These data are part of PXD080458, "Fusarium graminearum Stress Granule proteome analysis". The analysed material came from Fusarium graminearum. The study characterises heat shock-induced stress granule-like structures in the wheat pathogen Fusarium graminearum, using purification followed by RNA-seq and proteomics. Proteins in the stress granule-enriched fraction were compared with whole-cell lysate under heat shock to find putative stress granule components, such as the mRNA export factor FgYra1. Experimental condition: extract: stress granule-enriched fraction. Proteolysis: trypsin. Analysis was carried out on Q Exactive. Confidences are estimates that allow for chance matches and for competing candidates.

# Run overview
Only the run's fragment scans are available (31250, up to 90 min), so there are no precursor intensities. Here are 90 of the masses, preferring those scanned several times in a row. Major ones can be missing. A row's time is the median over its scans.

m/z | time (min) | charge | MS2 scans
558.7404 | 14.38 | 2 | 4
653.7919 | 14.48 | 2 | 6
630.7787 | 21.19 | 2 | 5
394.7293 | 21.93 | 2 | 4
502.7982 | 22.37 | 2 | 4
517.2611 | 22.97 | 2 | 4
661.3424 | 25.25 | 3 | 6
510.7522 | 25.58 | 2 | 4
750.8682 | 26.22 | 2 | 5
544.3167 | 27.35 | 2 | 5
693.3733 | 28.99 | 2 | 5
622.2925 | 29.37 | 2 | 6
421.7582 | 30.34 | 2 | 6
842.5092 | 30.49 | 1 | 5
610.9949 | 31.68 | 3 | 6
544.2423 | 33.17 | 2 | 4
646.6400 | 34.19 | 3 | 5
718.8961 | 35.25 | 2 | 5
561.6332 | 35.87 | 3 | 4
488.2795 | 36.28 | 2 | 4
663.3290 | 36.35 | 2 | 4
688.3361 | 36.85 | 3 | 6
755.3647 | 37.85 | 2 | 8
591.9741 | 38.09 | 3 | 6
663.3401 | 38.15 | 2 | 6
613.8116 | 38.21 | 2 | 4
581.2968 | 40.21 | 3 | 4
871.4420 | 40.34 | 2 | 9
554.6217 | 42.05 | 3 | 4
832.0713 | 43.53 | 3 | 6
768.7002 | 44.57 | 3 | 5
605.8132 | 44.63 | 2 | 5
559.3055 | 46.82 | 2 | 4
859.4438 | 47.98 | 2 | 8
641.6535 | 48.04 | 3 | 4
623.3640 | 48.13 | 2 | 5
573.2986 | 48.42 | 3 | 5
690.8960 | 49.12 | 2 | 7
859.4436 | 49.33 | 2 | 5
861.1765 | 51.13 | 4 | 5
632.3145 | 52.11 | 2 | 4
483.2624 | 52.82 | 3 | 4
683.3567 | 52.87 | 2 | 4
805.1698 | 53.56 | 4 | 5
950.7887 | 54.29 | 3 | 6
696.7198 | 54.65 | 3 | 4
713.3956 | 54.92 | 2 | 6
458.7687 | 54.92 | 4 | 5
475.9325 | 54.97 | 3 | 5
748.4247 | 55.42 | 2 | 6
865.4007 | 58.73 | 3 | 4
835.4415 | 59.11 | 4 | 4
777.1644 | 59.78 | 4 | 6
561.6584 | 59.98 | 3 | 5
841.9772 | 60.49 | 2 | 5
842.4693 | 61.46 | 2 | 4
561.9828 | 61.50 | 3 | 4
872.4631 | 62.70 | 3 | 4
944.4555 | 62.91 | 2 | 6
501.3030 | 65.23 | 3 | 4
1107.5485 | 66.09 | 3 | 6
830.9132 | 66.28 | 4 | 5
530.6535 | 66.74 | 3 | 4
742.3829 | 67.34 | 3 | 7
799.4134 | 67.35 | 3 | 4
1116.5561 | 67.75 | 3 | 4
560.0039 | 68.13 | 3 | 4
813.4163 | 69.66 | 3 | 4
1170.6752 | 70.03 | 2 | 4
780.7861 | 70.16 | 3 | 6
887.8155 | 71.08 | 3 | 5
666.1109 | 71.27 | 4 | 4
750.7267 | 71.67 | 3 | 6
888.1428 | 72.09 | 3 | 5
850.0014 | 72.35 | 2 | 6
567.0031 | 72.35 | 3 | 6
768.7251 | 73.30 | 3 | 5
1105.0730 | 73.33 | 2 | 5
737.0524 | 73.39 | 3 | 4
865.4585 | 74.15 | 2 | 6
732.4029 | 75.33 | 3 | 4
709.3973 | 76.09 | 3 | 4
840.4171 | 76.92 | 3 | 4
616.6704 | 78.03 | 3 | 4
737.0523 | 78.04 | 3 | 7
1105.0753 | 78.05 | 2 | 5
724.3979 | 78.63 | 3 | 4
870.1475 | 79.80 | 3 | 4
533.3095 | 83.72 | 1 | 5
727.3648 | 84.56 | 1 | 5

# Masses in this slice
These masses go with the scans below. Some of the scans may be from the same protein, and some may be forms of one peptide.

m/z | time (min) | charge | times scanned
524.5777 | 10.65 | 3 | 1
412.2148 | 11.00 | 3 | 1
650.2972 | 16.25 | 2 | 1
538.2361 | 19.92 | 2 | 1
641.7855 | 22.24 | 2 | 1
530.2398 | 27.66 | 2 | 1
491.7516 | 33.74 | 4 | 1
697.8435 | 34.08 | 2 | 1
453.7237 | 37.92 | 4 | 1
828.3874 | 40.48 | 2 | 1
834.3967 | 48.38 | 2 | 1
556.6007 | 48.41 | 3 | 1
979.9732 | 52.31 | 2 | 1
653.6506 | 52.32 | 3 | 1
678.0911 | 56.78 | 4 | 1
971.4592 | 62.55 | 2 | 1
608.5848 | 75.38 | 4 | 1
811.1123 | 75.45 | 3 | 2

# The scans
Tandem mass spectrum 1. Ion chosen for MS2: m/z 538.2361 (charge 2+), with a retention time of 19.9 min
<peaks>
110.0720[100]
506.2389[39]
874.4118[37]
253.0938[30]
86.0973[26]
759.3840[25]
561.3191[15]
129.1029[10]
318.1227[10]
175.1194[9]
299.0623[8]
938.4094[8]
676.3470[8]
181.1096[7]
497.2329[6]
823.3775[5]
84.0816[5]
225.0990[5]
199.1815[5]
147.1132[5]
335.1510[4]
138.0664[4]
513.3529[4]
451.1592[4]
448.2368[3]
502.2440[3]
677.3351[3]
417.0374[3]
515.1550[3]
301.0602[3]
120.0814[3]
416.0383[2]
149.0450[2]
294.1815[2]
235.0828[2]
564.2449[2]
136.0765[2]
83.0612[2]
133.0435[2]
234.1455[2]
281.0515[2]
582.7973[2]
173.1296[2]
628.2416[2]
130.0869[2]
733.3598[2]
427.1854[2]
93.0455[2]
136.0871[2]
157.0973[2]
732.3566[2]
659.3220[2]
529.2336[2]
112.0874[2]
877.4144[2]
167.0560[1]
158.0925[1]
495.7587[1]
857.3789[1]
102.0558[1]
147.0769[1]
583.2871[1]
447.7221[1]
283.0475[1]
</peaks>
Peak identities:
m/z 175.1194: y1
m/z 335.1510: y2
m/z 448.2368: y3
m/z 561.3191: y4
m/z 676.3470: y5
m/z 823.3775: y6
m/z 938.4094: y7
m/z 253.0938: b2
m/z 515.1550: b4
m/z 628.2416: b5
m/z 158.0925: y1-NH3
m/z 318.1227: y2-NH3
m/z 659.3220: y5-NH3
m/z 759.3840: y6-CH4SO
m/z 874.4118: y7-CH4SO
m/z 235.0828: b2-H2O
m/z 451.1592: b4-CH4SO
m/z 564.2449: b5-CH4SO
m/z 225.0990: a2
m/z 506.2389: precursor-CH4SO^2
m/z 529.2336: precursor-H2O^2
m/z 86.0973: L/I immonium
m/z 110.0720: H immonium
m/z 112.0874: R-NH3 immonium
m/z 133.0435: C(cam) immonium
Best match: HDM[Oxidation]DLIC[Carbamidomethyl]R (99%)
Source protein: Serine/threonine-protein phosphatase (FUG_LOCUS122132, A0A2H3HTU4, Gibberella zeae)

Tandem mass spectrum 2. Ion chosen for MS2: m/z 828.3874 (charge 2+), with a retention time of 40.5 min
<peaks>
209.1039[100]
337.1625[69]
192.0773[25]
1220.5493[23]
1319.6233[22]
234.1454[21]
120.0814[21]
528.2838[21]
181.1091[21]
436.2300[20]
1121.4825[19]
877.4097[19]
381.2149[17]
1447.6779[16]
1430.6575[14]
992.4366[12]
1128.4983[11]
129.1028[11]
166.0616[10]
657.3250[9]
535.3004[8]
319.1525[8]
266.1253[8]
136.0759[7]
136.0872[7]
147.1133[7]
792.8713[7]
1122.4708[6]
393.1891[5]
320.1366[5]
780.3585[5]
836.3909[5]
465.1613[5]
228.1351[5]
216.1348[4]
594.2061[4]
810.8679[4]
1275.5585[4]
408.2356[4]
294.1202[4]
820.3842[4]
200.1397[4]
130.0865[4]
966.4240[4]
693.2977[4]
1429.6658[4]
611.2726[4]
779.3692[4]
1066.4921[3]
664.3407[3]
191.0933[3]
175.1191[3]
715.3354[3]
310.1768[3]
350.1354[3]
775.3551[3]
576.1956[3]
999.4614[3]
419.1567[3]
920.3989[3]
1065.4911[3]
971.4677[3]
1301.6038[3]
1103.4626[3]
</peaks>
Peak identities:
m/z 147.1133: y1
m/z 234.1454: y2
m/z 381.2149: y3
m/z 528.2838: y4
m/z 657.3250: y5
m/z 820.3842: y6
m/z 877.4097: y7
m/z 992.4366: y8
m/z 1121.4825: y9
m/z 1220.5493: y10
m/z 1319.6233: y11
m/z 1447.6779: y12
m/z 792.8713: y13^2
m/z 209.1039: b2
m/z 337.1625: b3
m/z 436.2300: b4
m/z 535.3004: b5
m/z 664.3407: b6
m/z 779.3692: b7
m/z 836.3909: b8
m/z 999.4614: b9
m/z 1128.4983: b10
m/z 1275.5585: b11
m/z 129.1028: y1-H2O
m/z 130.0865: y1-NH3
m/z 216.1348: y2-H2O
m/z 1103.4626: y9-H2O
m/z 1301.6038: y11-H2O
m/z 1429.6658: y12-H2O
m/z 1430.6575: y12-NH3
m/z 715.3354: y12-H2O^2
m/z 191.0933: b2-H2O
m/z 319.1525: b3-H2O
m/z 320.1366: b3-NH3
m/z 181.1091: a2
m/z 408.2356: a4
m/z 200.1397: int QV-CO
m/z 228.1351: int QV
m/z 266.1253: int HQ
m/z 350.1354: int GYE
m/z 465.1613: int EDGY
m/z 120.0814: F immonium
m/z 136.0759: Y immonium
Best match: AHQVVEDGYEFFSK (99%)
Source protein: Serine/threonine-protein phosphatase (FUG_LOCUS122132, A0A2H3HTU4, Gibberella zeae)

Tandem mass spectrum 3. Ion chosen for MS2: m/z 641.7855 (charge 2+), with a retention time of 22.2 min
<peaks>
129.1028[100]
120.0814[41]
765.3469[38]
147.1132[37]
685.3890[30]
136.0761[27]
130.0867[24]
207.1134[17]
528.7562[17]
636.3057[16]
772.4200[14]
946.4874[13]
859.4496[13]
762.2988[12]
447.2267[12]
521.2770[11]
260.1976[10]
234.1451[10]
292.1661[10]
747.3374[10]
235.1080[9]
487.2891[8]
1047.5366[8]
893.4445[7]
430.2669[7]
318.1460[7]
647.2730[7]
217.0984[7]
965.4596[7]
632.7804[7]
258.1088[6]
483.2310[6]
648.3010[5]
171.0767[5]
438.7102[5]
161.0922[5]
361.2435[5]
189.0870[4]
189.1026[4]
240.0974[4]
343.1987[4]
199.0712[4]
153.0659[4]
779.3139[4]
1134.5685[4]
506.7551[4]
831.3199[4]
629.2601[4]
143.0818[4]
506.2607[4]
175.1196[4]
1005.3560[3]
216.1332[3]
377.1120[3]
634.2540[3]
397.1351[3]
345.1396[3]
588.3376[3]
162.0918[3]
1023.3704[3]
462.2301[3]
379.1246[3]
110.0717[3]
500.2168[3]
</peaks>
Peak identities:
m/z 147.1132: y1
m/z 260.1976: y2
m/z 361.2435: y3
m/z 521.2770: y4
m/z 636.3057: y5
m/z 765.3469: y6
m/z 893.4445: y7
m/z 447.2267: y7^2
m/z 528.7562: y8^2
m/z 647.2730: b5
m/z 762.2988: b6
m/z 1023.3704: b8
m/z 129.1028: y1-H2O
m/z 130.0867: y1-NH3
m/z 747.3374: y6-H2O
m/z 438.7102: y7-NH3^2
m/z 500.2168: b4-H2O
m/z 629.2601: b5-H2O
m/z 1005.3560: b8-H2O
m/z 199.0712: a2
m/z 632.7804: precursor-H2O^2
m/z 377.1120: int DC[Carbamidomethyl]T
m/z 136.0761: Y immonium
Best match: [Gln->pyro-Glu]-QDYKEDC[Carbamidomethyl]TLK (99%)
Source protein: Proteasome subunit beta (FUG_LOCUS541811, A0A4U9EVF7, Gibberella zeae)

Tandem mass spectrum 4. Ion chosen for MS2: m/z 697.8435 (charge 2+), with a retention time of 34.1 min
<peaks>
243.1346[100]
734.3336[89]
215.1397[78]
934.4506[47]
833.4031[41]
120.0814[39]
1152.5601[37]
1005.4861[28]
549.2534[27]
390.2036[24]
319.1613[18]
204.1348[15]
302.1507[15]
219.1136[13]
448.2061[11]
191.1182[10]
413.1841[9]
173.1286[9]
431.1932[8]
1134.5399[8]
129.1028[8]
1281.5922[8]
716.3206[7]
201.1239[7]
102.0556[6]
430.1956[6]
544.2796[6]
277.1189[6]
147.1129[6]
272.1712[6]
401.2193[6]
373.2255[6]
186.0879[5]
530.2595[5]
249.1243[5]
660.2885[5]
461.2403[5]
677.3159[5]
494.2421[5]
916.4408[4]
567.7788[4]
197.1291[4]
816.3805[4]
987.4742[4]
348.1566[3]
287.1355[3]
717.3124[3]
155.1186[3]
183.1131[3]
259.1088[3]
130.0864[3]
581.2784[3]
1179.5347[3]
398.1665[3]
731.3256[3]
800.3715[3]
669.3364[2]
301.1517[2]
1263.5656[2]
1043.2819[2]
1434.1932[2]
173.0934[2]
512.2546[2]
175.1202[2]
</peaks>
Peak identities:
m/z 147.1129: y1
m/z 204.1348: y2
m/z 319.1613: y3
m/z 448.2061: y4
m/z 549.2534: y5
m/z 677.3159: y6
m/z 734.3336: y7
m/z 833.4031: y8
m/z 934.4506: y9
m/z 1005.4861: y10
m/z 1152.5601: y11
m/z 1281.5922: y12
m/z 243.1346: b2
m/z 390.2036: b3
m/z 461.2403: b4
m/z 129.1028: y1-H2O
m/z 130.0864: y1-NH3
m/z 301.1517: y3-H2O
m/z 430.1956: y4-H2O
m/z 660.2885: y6-NH3
m/z 716.3206: y7-H2O
m/z 717.3124: y7-NH3
m/z 816.3805: y8-NH3
m/z 916.4408: y9-H2O
m/z 987.4742: y10-H2O
m/z 494.2421: y10-H2O^2
m/z 1134.5399: y11-H2O
m/z 567.7788: y11-H2O^2
m/z 544.2796: b5-H2O
m/z 215.1397: a2
m/z 173.0934: int AT
m/z 173.1286: int TV-CO
m/z 183.1131: int TV-H2O
m/z 186.0879: int GQ
m/z 191.1182: int FA-CO
m/z 201.1239: int TV
m/z 219.1136: int FA
m/z 249.1243: int EF-CO
m/z 259.1088: int EF-H2O
m/z 277.1189: int EF
m/z 287.1355: int GQT
m/z 348.1566: int EFA
m/z 102.0556: E immonium
m/z 120.0814: F immonium
Best match: IEFATVGQTEDGK (99%)
Source protein: Proteasome subunit beta (FUG_LOCUS541811, A0A4U9EVF7, Gibberella zeae)

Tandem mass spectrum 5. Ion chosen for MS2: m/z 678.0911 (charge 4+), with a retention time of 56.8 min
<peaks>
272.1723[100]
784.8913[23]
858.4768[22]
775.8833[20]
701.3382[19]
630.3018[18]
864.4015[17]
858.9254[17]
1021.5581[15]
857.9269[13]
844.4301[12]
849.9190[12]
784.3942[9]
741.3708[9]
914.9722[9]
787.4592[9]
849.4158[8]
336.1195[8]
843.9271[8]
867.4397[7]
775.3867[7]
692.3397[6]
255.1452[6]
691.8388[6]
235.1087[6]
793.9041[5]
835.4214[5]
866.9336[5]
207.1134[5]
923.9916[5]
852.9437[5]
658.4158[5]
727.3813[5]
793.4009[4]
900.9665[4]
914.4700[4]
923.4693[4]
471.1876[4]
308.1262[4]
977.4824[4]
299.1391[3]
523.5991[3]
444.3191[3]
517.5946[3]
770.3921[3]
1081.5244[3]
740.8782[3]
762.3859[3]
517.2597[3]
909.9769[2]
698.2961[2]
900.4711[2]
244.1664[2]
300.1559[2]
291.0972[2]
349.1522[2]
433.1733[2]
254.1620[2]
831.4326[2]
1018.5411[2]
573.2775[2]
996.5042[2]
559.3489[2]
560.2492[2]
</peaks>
Peak identities:
m/z 272.1723: y2
m/z 573.2775: y4
m/z 630.3018: y5
m/z 701.3382: y6
m/z 864.4015: y7
m/z 977.4824: y8
m/z 349.1522: b3
m/z 793.4009: b15^2
m/z 866.9336: b16^2
m/z 923.4693: b17^2
m/z 254.1620: y2-H2O
m/z 255.1452: y2-NH3
m/z 433.1733: b4-NH3
m/z 560.2492: b5-H2O
m/z 698.2961: b6-NH3
m/z 1081.5244: b10-NH3
m/z 691.8388: b13-NH3^2
m/z 740.8782: b14-H2O^2
m/z 741.3708: b14-NH3^2
m/z 784.3942: b15-H2O^2
m/z 784.8913: b15-NH3^2
m/z 857.9269: b16-H2O^2
m/z 914.4700: b17-H2O^2
m/z 914.9722: b17-NH3^2
m/z 996.5042: b18-NH3^2
m/z 207.1134: int SF-CO
m/z 235.1087: int SF
m/z 692.3397: b13-NH3^2+i
m/z 793.9041: b15^2+i
m/z 867.4397: b16^2+i
Best match: QGYTQHGGLRPFGVSFIYAGWDPR (90%)
Source protein: Proteasome subunit beta (FUG_LOCUS541811, A0A4U9EVF7, Gibberella zeae)

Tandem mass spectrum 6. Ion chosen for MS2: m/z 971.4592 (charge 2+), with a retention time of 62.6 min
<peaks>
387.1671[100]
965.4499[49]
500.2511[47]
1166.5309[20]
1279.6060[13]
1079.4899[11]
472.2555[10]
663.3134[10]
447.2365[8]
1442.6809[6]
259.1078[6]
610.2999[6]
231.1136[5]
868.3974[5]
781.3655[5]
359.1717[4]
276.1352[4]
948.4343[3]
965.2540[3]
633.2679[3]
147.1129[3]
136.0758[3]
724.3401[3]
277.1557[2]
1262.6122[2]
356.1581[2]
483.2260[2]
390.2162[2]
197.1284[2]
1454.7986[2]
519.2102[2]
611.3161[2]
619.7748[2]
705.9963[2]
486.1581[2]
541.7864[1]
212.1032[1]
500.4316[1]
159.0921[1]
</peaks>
Peak identities:
m/z 147.1129: y1
m/z 390.2162: y3
m/z 447.2365: y4
m/z 610.2999: y5
m/z 724.3401: y6
m/z 781.3655: y7
m/z 868.3974: y8
m/z 965.4499: y9
m/z 483.2260: y9^2
m/z 1079.4899: y10
m/z 1166.5309: y11
m/z 1279.6060: y12
m/z 1442.6809: y13
m/z 259.1078: b2
m/z 387.1671: b3
m/z 500.2511: b4
m/z 663.3134: b5
m/z 948.4343: y9-NH3
m/z 231.1136: a2
m/z 359.1717: a3
m/z 472.2555: a4
m/z 212.1032: int NP
m/z 276.1352: int FQ
m/z 277.1557: int LY
m/z 356.1581: int NPSG
m/z 136.0758: Y immonium
m/z 159.0921: W immonium
Best match: [Gln->pyro-Glu]-QFQLYLSNPSGNYGGWK (99%)
Source protein: Proteasome subunit beta (FUG_LOCUS541811, A0A4U9EVF7, Gibberella zeae)

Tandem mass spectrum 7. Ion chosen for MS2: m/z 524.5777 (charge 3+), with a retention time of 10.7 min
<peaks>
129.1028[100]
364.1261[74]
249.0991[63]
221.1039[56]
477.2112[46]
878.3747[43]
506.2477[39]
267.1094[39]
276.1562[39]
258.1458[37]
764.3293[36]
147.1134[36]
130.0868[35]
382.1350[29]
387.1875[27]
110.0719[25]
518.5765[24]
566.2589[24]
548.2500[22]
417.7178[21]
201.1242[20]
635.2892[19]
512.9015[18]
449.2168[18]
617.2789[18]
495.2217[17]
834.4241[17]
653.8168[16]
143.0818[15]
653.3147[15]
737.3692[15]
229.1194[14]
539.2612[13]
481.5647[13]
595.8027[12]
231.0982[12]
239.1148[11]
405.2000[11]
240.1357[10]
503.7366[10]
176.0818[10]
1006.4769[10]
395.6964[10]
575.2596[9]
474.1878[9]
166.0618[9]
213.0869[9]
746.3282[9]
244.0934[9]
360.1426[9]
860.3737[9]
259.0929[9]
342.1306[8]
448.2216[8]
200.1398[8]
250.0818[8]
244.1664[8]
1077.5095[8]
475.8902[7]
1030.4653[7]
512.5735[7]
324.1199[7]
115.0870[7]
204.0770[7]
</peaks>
Peak identities:
m/z 147.1134: y1
m/z 276.1562: y2
m/z 405.2000: y3
m/z 506.2477: y4
m/z 635.2892: y5
m/z 764.3293: y6
m/z 878.3747: y7
m/z 1006.4769: y8
m/z 503.7366: y8^2
m/z 1077.5095: y9
m/z 539.2612: y9^2
m/z 595.8027: y10^2
m/z 653.3147: y11^2
m/z 481.5647: y12^3
m/z 267.1094: b2
m/z 382.1350: b3
m/z 495.2217: b4
m/z 566.2589: b5
m/z 129.1028: y1-H2O
m/z 130.0868: y1-NH3
m/z 258.1458: y2-H2O
m/z 387.1875: y3-H2O
m/z 617.2789: y5-H2O
m/z 746.3282: y6-H2O
m/z 860.3737: y7-H2O
m/z 249.0991: b2-H2O
m/z 364.1261: b3-H2O
m/z 477.2112: b4-H2O
m/z 548.2500: b5-H2O
m/z 395.6964: b7-H2O^2
m/z 575.2596: b10-H2O^2
m/z 239.1148: a2
m/z 518.5765: precursor-H2O^3
m/z 200.1398: int AK
m/z 201.1242: int DL-CO
m/z 213.0869: int ET-H2O
m/z 229.1194: int DL
m/z 231.0982: int ET
m/z 244.0934: int NE
m/z 259.0929: int EE
m/z 342.1306: int EET-H2O
m/z 360.1426: int EET
m/z 474.1878: int NEET
m/z 110.0719: H immonium
m/z 653.8168: y11^2+i
Best match: EHDLAKNEETEEK (99%)
Source protein: Proteasome subunit beta (FUG_LOCUS541811, A0A4U9EVF7, Gibberella zeae)

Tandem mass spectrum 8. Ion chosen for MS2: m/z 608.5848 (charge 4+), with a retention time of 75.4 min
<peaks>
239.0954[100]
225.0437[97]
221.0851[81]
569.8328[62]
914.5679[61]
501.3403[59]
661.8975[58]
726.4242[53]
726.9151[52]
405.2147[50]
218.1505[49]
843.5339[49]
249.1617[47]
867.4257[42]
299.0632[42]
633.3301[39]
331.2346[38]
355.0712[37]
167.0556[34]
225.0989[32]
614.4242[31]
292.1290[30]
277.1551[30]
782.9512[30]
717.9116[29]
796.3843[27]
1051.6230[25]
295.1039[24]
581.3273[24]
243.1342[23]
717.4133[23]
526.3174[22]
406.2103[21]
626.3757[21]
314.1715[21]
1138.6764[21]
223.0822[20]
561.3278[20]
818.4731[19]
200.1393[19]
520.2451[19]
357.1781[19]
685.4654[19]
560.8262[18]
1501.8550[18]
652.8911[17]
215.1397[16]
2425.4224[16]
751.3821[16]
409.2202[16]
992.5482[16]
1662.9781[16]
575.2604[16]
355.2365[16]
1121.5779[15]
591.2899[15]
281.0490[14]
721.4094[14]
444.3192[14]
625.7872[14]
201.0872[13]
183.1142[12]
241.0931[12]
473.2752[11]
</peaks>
Peak identities:
m/z 218.1505: y2
m/z 331.2346: y3
m/z 444.3192: y4
m/z 501.3403: y5
m/z 614.4242: y6
m/z 685.4654: y7
m/z 843.5339: y9
m/z 914.5679: y10
m/z 1051.6230: y11
m/z 526.3174: y11^2
m/z 569.8328: y12^2
m/z 626.3757: y13^2
m/z 661.8975: y14^2
m/z 782.9512: y16^2
m/z 818.4731: y17^2
m/z 277.1551: b2
m/z 405.2147: b3
m/z 633.3301: b5
m/z 796.3843: b6
m/z 867.4257: b7
m/z 200.1393: y2-H2O
m/z 560.8262: y12-H2O^2
m/z 652.8911: y14-H2O^2
m/z 717.4133: y15-H2O^2
m/z 249.1617: a2
m/z 201.0872: int EA
m/z 215.1397: int LE-CO
m/z 225.0989: int SH
m/z 243.1342: int LE
m/z 292.1290: int YQ
m/z 314.1715: int ALE
m/z 355.2365: int AIGI
m/z 357.1781: int QVE
m/z 409.2202: int AISH
m/z 520.2451: int YQVE
m/z 561.3278: y12-H2O^2+i
m/z 717.9116: y15-H2O^2+i
Best match: LYQVEYALEAISHAGTAIGILAK (99%)
Source protein: Proteasome subunit beta (FUG_LOCUS541811, A0A4U9EVF7, Gibberella zeae)

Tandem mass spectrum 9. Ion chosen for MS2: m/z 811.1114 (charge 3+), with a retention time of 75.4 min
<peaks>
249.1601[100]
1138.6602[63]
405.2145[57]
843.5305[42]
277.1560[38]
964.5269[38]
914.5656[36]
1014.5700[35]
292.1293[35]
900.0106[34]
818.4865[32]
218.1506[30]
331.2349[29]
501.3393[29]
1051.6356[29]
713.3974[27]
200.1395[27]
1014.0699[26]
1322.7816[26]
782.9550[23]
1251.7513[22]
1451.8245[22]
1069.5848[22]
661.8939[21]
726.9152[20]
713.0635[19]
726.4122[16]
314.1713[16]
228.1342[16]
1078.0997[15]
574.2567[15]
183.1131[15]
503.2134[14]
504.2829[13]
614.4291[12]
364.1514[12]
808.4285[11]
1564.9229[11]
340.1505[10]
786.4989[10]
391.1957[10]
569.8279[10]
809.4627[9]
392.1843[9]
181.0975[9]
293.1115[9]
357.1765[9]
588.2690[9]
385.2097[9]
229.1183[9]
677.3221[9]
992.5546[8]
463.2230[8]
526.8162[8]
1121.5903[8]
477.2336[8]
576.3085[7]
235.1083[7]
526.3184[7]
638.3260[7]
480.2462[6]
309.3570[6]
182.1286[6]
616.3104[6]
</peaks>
The same neutral mass as scan 8, at another charge and at about the same time. Shared peaks include scan 8's y9, y10, y11, y11^2, y12^2, y14^2, y16^2 and y17^2.
Peak identities:
m/z 218.1506: y2
m/z 331.2349: y3
m/z 501.3393: y5
m/z 614.4291: y6
m/z 786.4989: y8
m/z 843.5305: y9
m/z 914.5656: y10
m/z 1051.6356: y11
m/z 526.3184: y11^2
m/z 1138.6602: y12
m/z 569.8279: y12^2
m/z 1251.7513: y13
m/z 1322.7816: y14
m/z 661.8939: y14^2
m/z 1451.8245: y15
m/z 726.4122: y15^2
m/z 1564.9229: y16
m/z 782.9550: y16^2
m/z 818.4865: y17^2
m/z 900.0106: y18^2
m/z 964.5269: y19^2
m/z 1014.0699: y20^2
m/z 1078.0997: y21^2
m/z 277.1560: b2
m/z 405.2145: b3
m/z 504.2829: b4
m/z 200.1395: y2-H2O
m/z 809.4627: y17-H2O^2
m/z 1069.5848: y21-NH3^2
m/z 249.1601: a2
m/z 228.1342: int QV
m/z 229.1183: int VE
m/z 235.1083: int YA
m/z 292.1293: int YQ
m/z 293.1115: int EY
m/z 314.1713: int ALE
m/z 357.1765: int QVE
m/z 364.1514: int EYA
m/z 385.2097: int ALEA
m/z 391.1957: int YQV
m/z 392.1843: int VEY
m/z 463.2230: int VEYA
m/z 477.2336: int EYAL
m/z 526.8162: y11^2+i
m/z 726.9152: y15^2+i
m/z 1014.5700: y20^2+i
Best match: LYQVEYALEAISHAGTAIGILAK (99%)
Source protein: Proteasome subunit beta (FUG_LOCUS541811, A0A4U9EVF7, Gibberella zeae)

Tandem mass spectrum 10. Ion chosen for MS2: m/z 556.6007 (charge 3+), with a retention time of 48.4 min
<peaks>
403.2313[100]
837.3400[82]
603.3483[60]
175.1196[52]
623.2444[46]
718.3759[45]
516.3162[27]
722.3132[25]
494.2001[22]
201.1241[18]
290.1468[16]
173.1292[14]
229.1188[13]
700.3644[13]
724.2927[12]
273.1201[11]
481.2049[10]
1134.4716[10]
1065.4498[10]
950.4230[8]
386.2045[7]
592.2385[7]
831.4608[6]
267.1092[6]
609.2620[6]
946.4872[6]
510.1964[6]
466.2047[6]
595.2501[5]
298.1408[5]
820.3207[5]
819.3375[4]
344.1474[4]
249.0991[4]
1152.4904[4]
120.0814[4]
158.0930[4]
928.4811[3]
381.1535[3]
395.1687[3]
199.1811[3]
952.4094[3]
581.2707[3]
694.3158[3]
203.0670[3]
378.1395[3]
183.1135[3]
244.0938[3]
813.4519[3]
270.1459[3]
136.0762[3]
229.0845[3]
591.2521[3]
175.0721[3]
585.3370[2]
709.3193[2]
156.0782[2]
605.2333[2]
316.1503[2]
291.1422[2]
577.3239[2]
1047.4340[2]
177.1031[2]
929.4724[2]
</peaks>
Peak identities:
m/z 175.1196: y1
m/z 290.1468: y2
m/z 403.2313: y3
m/z 516.3162: y4
m/z 603.3483: y5
m/z 718.3759: y6
m/z 831.4608: y7
m/z 946.4872: y8
m/z 229.0845: b2
m/z 494.2001: b4
m/z 623.2444: b5
m/z 722.3132: b6
m/z 837.3400: b7
m/z 950.4230: b8
m/z 1065.4498: b9
m/z 1152.4904: b10
m/z 158.0930: y1-NH3
m/z 273.1201: y2-NH3
m/z 386.2045: y3-NH3
m/z 585.3370: y5-H2O
m/z 700.3644: y6-H2O
m/z 813.4519: y7-H2O
m/z 928.4811: y8-H2O
m/z 605.2333: b5-H2O
m/z 819.3375: b7-H2O
m/z 820.3207: b7-NH3
m/z 1047.4340: b9-H2O
m/z 1134.4716: b10-H2O
m/z 466.2047: a4
m/z 595.2501: a5
m/z 694.3158: a6
m/z 173.1292: int SI-CO
m/z 175.0721: int DS-CO
m/z 183.1135: int SI-H2O
m/z 201.1241: int SI
m/z 203.0670: int DS
m/z 229.1188: int EV
m/z 244.0938: int DQ
m/z 249.0991: int HE-H2O
m/z 267.1092: int HE
m/z 298.1408: int LDS-H2O
m/z 316.1503: int LDS
m/z 344.1474: int EVD
m/z 381.1535: int DQH
m/z 395.1687: int QHE
m/z 481.2049: int HEVD
m/z 510.1964: int DQHE
Best match: [Acetyl]-ADQHEVDLDSIIDR (99%)
Source protein: Serine/threonine-protein phosphatase (FUG_LOCUS122132, A0A2H3HTU4, Gibberella zeae)

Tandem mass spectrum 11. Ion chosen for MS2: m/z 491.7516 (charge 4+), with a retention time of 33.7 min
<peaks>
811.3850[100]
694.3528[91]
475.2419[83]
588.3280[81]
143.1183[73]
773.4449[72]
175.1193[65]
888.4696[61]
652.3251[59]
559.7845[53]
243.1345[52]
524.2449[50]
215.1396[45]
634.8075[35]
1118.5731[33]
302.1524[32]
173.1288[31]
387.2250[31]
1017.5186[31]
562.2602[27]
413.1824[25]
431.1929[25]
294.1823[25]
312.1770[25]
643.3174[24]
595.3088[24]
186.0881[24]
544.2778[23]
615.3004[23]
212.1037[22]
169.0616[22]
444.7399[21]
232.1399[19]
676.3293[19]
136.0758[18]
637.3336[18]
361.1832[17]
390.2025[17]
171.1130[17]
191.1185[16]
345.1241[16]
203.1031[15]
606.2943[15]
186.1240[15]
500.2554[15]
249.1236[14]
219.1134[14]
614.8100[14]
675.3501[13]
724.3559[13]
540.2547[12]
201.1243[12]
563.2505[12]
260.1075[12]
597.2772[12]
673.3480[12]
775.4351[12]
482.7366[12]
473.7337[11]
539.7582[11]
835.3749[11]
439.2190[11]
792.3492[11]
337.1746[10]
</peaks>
Compared with scan 4, the neutral mass is about 569.30 Da heavier. Shared peaks include scan 4's b2 and b3. Shifted by that mass: scan 4's y2 to 773.4449 (y6 here), y3 to 888.4696 (y7 here), y4 to 1017.5186 (y8 here), y5 to 1118.5731 (y9 here).
Peak identities:
m/z 175.1193: y1
m/z 312.1770: y2
m/z 475.2419: y3
m/z 588.3280: y4
m/z 773.4449: y6
m/z 387.2250: y6^2
m/z 888.4696: y7
m/z 444.7399: y7^2
m/z 1017.5186: y8
m/z 1118.5731: y9
m/z 559.7845: y9^2
m/z 652.3251: y11^2
m/z 243.1345: b2
m/z 390.2025: b3
m/z 500.2554: y8-H2O^2
m/z 614.8100: y10-H2O^2
m/z 615.3004: y10-NH3^2
m/z 643.3174: y11-H2O^2
m/z 544.2778: b5-H2O
m/z 215.1396: a2
m/z 173.1288: int TV-CO
m/z 186.0881: int GQ
m/z 186.1240: int GK
m/z 191.1185: int FA-CO
m/z 201.1243: int TV
m/z 219.1134: int FA
m/z 136.0758: Y immonium
Best match: IEFATVGQTEDGKIYHR (99%)
Source protein: Proteasome subunit beta (FUG_LOCUS541811, A0A4U9EVF7, Gibberella zeae)

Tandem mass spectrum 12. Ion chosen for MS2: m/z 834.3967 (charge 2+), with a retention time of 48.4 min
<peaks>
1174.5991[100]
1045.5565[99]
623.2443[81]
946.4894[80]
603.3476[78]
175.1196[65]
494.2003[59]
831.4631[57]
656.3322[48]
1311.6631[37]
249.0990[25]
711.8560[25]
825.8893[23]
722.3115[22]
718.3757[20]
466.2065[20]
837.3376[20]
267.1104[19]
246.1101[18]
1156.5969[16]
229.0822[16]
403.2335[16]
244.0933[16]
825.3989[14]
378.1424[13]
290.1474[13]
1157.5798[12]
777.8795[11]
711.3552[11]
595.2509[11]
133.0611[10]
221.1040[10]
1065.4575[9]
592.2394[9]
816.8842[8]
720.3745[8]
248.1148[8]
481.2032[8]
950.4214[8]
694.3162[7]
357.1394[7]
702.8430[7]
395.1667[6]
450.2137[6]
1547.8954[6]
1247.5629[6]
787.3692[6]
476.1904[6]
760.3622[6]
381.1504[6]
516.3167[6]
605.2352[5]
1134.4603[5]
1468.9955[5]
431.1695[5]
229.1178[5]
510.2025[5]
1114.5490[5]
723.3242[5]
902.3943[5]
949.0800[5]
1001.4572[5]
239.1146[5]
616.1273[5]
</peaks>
The same neutral mass as scan 10, at another charge and at about the same time. The peaks in common include scan 10's y1, y2, y3, y4, y5, y6, y7 and y8.
Peak identities:
m/z 175.1196: y1
m/z 290.1474: y2
m/z 403.2335: y3
m/z 516.3167: y4
m/z 603.3476: y5
m/z 718.3757: y6
m/z 831.4631: y7
m/z 946.4894: y8
m/z 1045.5565: y9
m/z 1174.5991: y10
m/z 1311.6631: y11
m/z 656.3322: y11^2
m/z 777.8795: y13^2
m/z 229.0822: b2
m/z 357.1394: b3
m/z 494.2003: b4
m/z 623.2443: b5
m/z 722.3115: b6
m/z 837.3376: b7
m/z 950.4214: b8
m/z 1065.4575: b9
m/z 1156.5969: y10-H2O
m/z 1157.5798: y10-NH3
m/z 711.3552: y12-H2O^2
m/z 711.8560: y12-NH3^2
m/z 476.1904: b4-H2O
m/z 605.2352: b5-H2O
m/z 1134.4603: b10-H2O
m/z 1247.5629: b11-H2O
m/z 466.2065: a4
m/z 595.2509: a5
m/z 694.3162: a6
m/z 825.3989: precursor-H2O^2
m/z 825.8893: precursor-NH3^2
m/z 229.1178: int EV
m/z 239.1146: int HE-CO
m/z 244.0933: int DQ
m/z 249.0990: int HE-H2O
m/z 267.1104: int HE
m/z 381.1504: int DQH
m/z 395.1667: int QHE
m/z 481.2032: int HEVD
Best match: [Acetyl]-ADQHEVDLDSIIDR (99%)
Source protein: Serine/threonine-protein phosphatase (FUG_LOCUS122132, A0A2H3HTU4, Gibberella zeae)

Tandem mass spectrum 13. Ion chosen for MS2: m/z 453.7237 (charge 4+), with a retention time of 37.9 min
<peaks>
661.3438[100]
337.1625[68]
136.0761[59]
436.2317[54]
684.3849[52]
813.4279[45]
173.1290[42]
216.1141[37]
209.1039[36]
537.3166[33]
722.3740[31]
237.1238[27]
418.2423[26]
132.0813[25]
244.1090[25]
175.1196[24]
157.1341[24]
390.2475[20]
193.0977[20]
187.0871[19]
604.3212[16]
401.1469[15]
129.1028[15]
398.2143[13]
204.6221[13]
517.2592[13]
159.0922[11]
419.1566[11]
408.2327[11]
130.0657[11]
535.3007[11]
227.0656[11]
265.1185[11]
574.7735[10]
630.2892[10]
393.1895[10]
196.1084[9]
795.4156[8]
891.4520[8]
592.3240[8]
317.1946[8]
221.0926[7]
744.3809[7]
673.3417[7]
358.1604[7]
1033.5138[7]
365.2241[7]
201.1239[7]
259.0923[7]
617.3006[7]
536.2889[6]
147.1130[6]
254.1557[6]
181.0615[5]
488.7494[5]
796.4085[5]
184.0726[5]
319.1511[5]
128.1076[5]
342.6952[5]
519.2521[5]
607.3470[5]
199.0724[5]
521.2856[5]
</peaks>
Compared with scan 2, the neutral mass is about 156.11 Da heavier. Recurring here: scan 2's b2, b3, b4 and b5. Shifted by that mass: scan 2's y2 to 390.2475 (y3 here), y3 to 537.3166 (y4 here), y4 to 684.3849 (y5 here), y5 to 813.4279 (y6 here), y7 to 1033.5138 (y8 here).
Peak identities:
m/z 175.1196: y1
m/z 390.2475: y3
m/z 537.3166: y4
m/z 684.3849: y5
m/z 342.6952: y5^2
m/z 813.4279: y6
m/z 488.7494: y7^2
m/z 1033.5138: y8
m/z 517.2592: y8^2
m/z 574.7735: y9^2
m/z 209.1039: b2
m/z 337.1625: b3
m/z 436.2317: b4
m/z 535.3007: b5
m/z 795.4156: y6-H2O
m/z 796.4085: y6-NH3
m/z 398.2143: y6-H2O^2
m/z 630.2892: y10-H2O^2
m/z 319.1511: b3-H2O
m/z 193.0977: int GY-CO
m/z 221.0926: int GY
m/z 136.0761: Y immonium
Best match: AHQVVEDGYEFFSKR (99%)
Source protein: Serine/threonine-protein phosphatase (FUG_LOCUS122132, A0A2H3HTU4, Gibberella zeae)

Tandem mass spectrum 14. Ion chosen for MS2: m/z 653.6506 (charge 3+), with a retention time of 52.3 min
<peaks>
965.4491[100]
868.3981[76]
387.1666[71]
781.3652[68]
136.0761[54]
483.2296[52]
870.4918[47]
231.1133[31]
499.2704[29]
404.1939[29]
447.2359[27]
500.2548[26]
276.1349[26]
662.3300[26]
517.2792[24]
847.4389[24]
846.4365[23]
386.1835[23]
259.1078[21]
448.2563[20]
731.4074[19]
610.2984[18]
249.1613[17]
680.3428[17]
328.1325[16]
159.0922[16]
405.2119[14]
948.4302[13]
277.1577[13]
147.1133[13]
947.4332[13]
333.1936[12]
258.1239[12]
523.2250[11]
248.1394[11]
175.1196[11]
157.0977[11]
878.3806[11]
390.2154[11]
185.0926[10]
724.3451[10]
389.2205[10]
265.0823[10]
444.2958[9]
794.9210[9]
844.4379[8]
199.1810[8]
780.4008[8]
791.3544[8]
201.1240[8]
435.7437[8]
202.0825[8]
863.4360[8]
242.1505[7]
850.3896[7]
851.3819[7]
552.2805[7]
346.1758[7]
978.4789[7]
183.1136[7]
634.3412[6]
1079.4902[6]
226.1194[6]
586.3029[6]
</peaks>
Against scan 6, this peptide measures about 17.03 Da heavier. Shared peaks include that scan's y4, y5, y6, y7, y8, y9, y9^2 and y10. Moved by the same mass: scan 6's b2 to 276.1349, b3 to 404.1939, b4 to 517.2792, b5 to 680.3428.
Peak identities:
m/z 147.1133: y1
m/z 333.1936: y2
m/z 390.2154: y3
m/z 447.2359: y4
m/z 610.2984: y5
m/z 724.3451: y6
m/z 781.3652: y7
m/z 868.3981: y8
m/z 965.4491: y9
m/z 483.2296: y9^2
m/z 1079.4902: y10
m/z 276.1349: b2
m/z 404.1939: b3
m/z 517.2792: b4
m/z 680.3428: b5
m/z 850.3896: y8-H2O
m/z 947.4332: y9-H2O
m/z 948.4302: y9-NH3
m/z 258.1239: b2-H2O
m/z 259.1078: b2-NH3
m/z 386.1835: b3-H2O
m/z 387.1666: b3-NH3
m/z 499.2704: b4-H2O
m/z 500.2548: b4-NH3
m/z 662.3300: b5-H2O
m/z 863.4360: b7-NH3
m/z 248.1394: a2
m/z 157.0977: int PS-CO
m/z 183.1136: int LS-H2O
m/z 185.0926: int PS
m/z 201.1240: int LS
m/z 202.0825: int SN
m/z 242.1505: int QL
m/z 249.1613: int LY-CO
m/z 277.1577: int LY
m/z 389.2205: int FQL
m/z 405.2119: int QLY
m/z 552.2805: int FQLY
m/z 136.0761: Y immonium
m/z 159.0922: W immonium
Best match: QFQLYLSNPSGNYGGWK (99%)
Source protein: Proteasome subunit beta (FUG_LOCUS541811, A0A4U9EVF7, Gibberella zeae)

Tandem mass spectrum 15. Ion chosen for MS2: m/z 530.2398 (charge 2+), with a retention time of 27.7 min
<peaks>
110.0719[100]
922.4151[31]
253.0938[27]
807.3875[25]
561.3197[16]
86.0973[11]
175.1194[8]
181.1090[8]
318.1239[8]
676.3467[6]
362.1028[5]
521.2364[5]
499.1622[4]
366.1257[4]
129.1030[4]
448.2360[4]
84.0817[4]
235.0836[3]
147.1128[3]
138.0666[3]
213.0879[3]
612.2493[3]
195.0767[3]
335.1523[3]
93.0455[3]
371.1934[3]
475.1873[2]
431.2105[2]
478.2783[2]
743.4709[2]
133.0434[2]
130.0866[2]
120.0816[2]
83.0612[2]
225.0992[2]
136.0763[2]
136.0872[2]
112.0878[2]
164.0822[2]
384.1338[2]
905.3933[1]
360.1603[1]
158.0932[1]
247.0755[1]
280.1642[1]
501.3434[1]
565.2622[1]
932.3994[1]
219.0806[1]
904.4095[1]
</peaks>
Relative to scan 1, the neutral mass is about 15.99 Da lighter. The peaks in common include that scan's b2, y1, y2, y3, y4 and y5. Shifted by that mass: that scan's b4 to 499.1622, b5 to 612.2493, y6 to 807.3875, y7 to 922.4151.
Peak identities:
m/z 175.1194: y1
m/z 335.1523: y2
m/z 448.2360: y3
m/z 561.3197: y4
m/z 676.3467: y5
m/z 807.3875: y6
m/z 922.4151: y7
m/z 253.0938: b2
m/z 384.1338: b3
m/z 499.1622: b4
m/z 612.2493: b5
m/z 158.0932: y1-NH3
m/z 318.1239: y2-NH3
m/z 431.2105: y3-NH3
m/z 904.4095: y7-H2O
m/z 905.3933: y7-NH3
m/z 235.0836: b2-H2O
m/z 366.1257: b3-H2O
m/z 225.0992: a2
m/z 521.2364: precursor-H2O^2
m/z 219.0806: int DM-CO
m/z 247.0755: int DM
m/z 360.1603: int MDL
m/z 362.1028: int DMD
m/z 475.1873: int DMDL
m/z 86.0973: L/I immonium
m/z 110.0719: H immonium
m/z 112.0878: R-NH3 immonium
m/z 133.0434: C(cam) immonium
Best match: HDMDLIC[Carbamidomethyl]R (99%)
Source protein: Serine/threonine-protein phosphatase (FUG_LOCUS122132, A0A2H3HTU4, Gibberella zeae)

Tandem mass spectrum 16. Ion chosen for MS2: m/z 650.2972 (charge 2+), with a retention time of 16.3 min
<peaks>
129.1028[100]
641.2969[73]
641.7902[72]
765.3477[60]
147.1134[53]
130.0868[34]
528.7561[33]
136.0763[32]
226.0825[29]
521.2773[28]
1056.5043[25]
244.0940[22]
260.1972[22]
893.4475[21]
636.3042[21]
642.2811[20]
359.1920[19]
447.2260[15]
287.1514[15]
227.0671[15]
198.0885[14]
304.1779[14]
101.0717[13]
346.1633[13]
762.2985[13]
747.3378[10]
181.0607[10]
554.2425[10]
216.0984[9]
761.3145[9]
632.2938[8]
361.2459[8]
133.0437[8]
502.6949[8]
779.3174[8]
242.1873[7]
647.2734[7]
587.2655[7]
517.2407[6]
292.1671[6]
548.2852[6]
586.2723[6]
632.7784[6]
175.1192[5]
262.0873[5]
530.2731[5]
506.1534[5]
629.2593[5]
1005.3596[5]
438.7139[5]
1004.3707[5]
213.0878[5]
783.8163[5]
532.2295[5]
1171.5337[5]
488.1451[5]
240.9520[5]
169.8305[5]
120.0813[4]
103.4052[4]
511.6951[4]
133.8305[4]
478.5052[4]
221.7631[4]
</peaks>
Relative to scan 3, this peptide measures about 17.02 Da heavier. Shared peaks include that scan's y2, y3, y4, y5, y6, y7, y7^2 and y8^2. Moved by the same mass: that scan's b6 to 779.3174.
Peak identities:
m/z 147.1134: y1
m/z 260.1972: y2
m/z 361.2459: y3
m/z 521.2773: y4
m/z 636.3042: y5
m/z 765.3477: y6
m/z 893.4475: y7
m/z 447.2260: y7^2
m/z 1056.5043: y8
m/z 528.7561: y8^2
m/z 1171.5337: y9
m/z 586.2723: y9^2
m/z 244.0940: b2
m/z 779.3174: b6
m/z 129.1028: y1-H2O
m/z 130.0868: y1-NH3
m/z 242.1873: y2-H2O
m/z 747.3378: y6-H2O
m/z 438.7139: y7-NH3^2
m/z 226.0825: b2-H2O
m/z 227.0671: b2-NH3
m/z 517.2407: b4-H2O
m/z 647.2734: b5-NH3
m/z 761.3145: b6-H2O
m/z 762.2985: b6-NH3
m/z 511.6951: b8-H2O^2
m/z 101.0717: a1
m/z 216.0984: a2
m/z 641.2969: precursor-H2O^2
m/z 641.7902: precursor-NH3^2
m/z 262.0873: int C[Carbamidomethyl]T
m/z 292.1671: int YK
m/z 506.1534: int EDC[Carbamidomethyl]T
m/z 133.0437: C(cam) immonium
m/z 136.0763: Y immonium
Best match: QDYKEDC[Carbamidomethyl]TLK (99%)
Source protein: Proteasome subunit beta (FUG_LOCUS541811, A0A4U9EVF7, Gibberella zeae)

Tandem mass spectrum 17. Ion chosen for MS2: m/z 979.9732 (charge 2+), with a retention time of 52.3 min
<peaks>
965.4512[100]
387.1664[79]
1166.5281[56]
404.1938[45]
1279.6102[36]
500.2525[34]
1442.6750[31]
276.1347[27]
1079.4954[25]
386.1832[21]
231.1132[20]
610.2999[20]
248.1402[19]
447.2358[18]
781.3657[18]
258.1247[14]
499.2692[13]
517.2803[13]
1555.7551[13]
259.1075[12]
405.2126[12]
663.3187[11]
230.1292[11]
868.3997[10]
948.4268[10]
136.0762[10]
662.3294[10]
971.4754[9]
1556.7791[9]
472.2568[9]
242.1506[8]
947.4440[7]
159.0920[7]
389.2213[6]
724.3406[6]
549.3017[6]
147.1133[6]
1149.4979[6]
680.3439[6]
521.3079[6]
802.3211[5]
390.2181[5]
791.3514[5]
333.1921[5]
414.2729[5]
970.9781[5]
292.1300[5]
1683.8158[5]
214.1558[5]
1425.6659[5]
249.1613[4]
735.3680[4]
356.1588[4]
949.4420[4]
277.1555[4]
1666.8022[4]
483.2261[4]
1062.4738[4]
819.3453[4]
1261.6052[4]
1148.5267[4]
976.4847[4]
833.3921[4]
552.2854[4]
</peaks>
Same neutral mass as scan 14, at another charge and at about the same time. Shared peaks include that scan's y4, y5, y6, y7, y8, y9, y9^2 and y10.
Peak identities:
m/z 147.1133: y1
m/z 333.1921: y2
m/z 390.2181: y3
m/z 447.2358: y4
m/z 610.2999: y5
m/z 724.3406: y6
m/z 781.3657: y7
m/z 868.3997: y8
m/z 965.4512: y9
m/z 483.2261: y9^2
m/z 1079.4954: y10
m/z 1166.5281: y11
m/z 1279.6102: y12
m/z 1442.6750: y13
m/z 1555.7551: y14
m/z 1683.8158: y15
m/z 276.1347: b2
m/z 404.1938: b3
m/z 517.2803: b4
m/z 680.3439: b5
m/z 947.4440: y9-H2O
m/z 948.4268: y9-NH3
m/z 1062.4738: y10-NH3
m/z 1148.5267: y11-H2O
m/z 1149.4979: y11-NH3
m/z 1261.6052: y12-H2O
m/z 1666.8022: y15-NH3
m/z 258.1247: b2-H2O
m/z 259.1075: b2-NH3
m/z 386.1832: b3-H2O
m/z 387.1664: b3-NH3
m/z 499.2692: b4-H2O
m/z 500.2525: b4-NH3
m/z 662.3294: b5-H2O
m/z 663.3187: b5-NH3
m/z 976.4847: b8-H2O
m/z 248.1402: a2
m/z 970.9781: precursor-H2O^2
m/z 214.1558: int QL-CO
m/z 242.1506: int QL
m/z 249.1613: int LY-CO
m/z 277.1555: int LY
m/z 356.1588: int NPSG
m/z 389.2213: int FQL
m/z 405.2126: int QLY
m/z 552.2854: int FQLY
m/z 136.0762: Y immonium
m/z 159.0920: W immonium
m/z 971.4754: precursor-H2O^2+i
Best match: QFQLYLSNPSGNYGGWK (99%)
Source protein: Proteasome subunit beta (FUG_LOCUS541811, A0A4U9EVF7, Gibberella zeae)

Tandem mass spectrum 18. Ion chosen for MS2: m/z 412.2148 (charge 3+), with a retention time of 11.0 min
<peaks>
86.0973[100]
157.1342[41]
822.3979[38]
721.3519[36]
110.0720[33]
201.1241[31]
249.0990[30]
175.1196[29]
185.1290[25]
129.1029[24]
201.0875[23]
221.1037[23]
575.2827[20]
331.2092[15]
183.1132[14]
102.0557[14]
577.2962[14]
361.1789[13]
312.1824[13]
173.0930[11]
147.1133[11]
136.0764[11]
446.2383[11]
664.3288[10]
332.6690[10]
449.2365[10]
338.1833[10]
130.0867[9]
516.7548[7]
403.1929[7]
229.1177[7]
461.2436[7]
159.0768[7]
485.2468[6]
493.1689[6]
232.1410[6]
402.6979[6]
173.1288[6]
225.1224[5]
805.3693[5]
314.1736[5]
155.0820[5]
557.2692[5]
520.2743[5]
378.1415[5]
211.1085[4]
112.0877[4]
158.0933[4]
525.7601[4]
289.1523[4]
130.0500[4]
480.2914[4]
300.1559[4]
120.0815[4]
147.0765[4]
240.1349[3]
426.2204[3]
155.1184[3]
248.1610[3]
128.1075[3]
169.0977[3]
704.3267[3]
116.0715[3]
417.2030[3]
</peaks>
Peak identities:
m/z 175.1196: y1
m/z 312.1824: y2
m/z 449.2365: y3
m/z 225.1224: y3^2
m/z 520.2743: y4
m/z 577.2962: y5
m/z 289.1523: y5^2
m/z 664.3288: y6
m/z 332.6690: y6^2
m/z 721.3519: y7
m/z 361.1789: y7^2
m/z 822.3979: y8
m/z 525.7601: y10^2
m/z 185.1290: b2
m/z 314.1736: b3
m/z 158.0933: y1-NH3
m/z 704.3267: y7-NH3
m/z 805.3693: y8-NH3
m/z 402.6979: y8-H2O^2
m/z 403.1929: y8-NH3^2
m/z 516.7548: y10-H2O^2
m/z 157.1342: a2
m/z 159.0768: int TG
m/z 173.0930: int AE-CO
m/z 173.1288: int VT-CO
m/z 183.1132: int VT-H2O
m/z 201.0875: int AE
m/z 201.1241: int VT
m/z 211.1085: int EV-H2O
m/z 229.1177: int EV
m/z 300.1559: int AEV
m/z 86.0973: L/I immonium
m/z 102.0557: E immonium
m/z 110.0720: H immonium
m/z 112.0877: R-NH3 immonium
Best match: LAEVTGSGAHHR (99%)
Source protein: Xylulose kinase (FUG_LOCUS407404, A0A4E9DPB1, Gibberella zeae)

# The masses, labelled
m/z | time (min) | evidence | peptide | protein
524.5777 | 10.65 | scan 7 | EHDLAKNEETEEK | Proteasome subunit beta (A0A4U9EVF7)
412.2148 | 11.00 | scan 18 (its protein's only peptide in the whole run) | LAEVTGSGAHHR | Xylulose kinase (A0A4E9DPB1) (rests on one peptide)
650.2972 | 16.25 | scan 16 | QDYKEDC[Carbamidomethyl]TLK | Proteasome subunit beta (A0A4U9EVF7)
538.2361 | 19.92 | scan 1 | HDM[Oxidation]DLIC[Carbamidomethyl]R | Serine/threonine-protein phosphatase (A0A2H3HTU4)
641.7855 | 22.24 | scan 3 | [Gln->pyro-Glu]-QDYKEDC[Carbamidomethyl]TLK | Proteasome subunit beta (A0A4U9EVF7)
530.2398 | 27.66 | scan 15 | HDMDLIC[Carbamidomethyl]R | Serine/threonine-protein phosphatase (A0A2H3HTU4)
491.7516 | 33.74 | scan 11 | IEFATVGQTEDGKIYHR | Proteasome subunit beta (A0A4U9EVF7)
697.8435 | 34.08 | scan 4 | IEFATVGQTEDGK | Proteasome subunit beta (A0A4U9EVF7)
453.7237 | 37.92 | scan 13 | AHQVVEDGYEFFSKR | Serine/threonine-protein phosphatase (A0A2H3HTU4)
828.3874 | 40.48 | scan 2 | AHQVVEDGYEFFSK | Serine/threonine-protein phosphatase (A0A2H3HTU4)
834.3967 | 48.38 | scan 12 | [Acetyl]-ADQHEVDLDSIIDR | Serine/threonine-protein phosphatase (A0A2H3HTU4)
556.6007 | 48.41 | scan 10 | [Acetyl]-ADQHEVDLDSIIDR | Serine/threonine-protein phosphatase (A0A2H3HTU4)
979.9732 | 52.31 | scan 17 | QFQLYLSNPSGNYGGWK | Proteasome subunit beta (A0A4U9EVF7)
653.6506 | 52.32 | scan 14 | QFQLYLSNPSGNYGGWK | Proteasome subunit beta (A0A4U9EVF7)
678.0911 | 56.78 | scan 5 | QGYTQHGGLRPFGVSFIYAGWDPR | Proteasome subunit beta (A0A4U9EVF7)
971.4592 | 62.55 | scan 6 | [Gln->pyro-Glu]-QFQLYLSNPSGNYGGWK | Proteasome subunit beta (A0A4U9EVF7)
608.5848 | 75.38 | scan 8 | LYQVEYALEAISHAGTAIGILAK | Proteasome subunit beta (A0A4U9EVF7)
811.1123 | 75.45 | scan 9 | LYQVEYALEAISHAGTAIGILAK | Proteasome subunit beta (A0A4U9EVF7)

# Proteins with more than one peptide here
- Scans 1, 2, 10, 12, 13 and 15: 4 peptides of Serine/threonine-protein phosphatase (FUG_LOCUS122132, A0A2H3HTU4, Gibberella zeae). These scans cover residues 2-15 and 239-261 of its 324 residues.
- Scans 3, 4, 5, 6, 7, 8, 9, 11, 14, 16 and 17: 7 peptides of Proteasome subunit beta (FUG_LOCUS541811, A0A4U9EVF7, Gibberella zeae). These scans cover residues 25-47, 126-149, 151-167, 184-193, 217-233 and 246-258 of its 258 residues.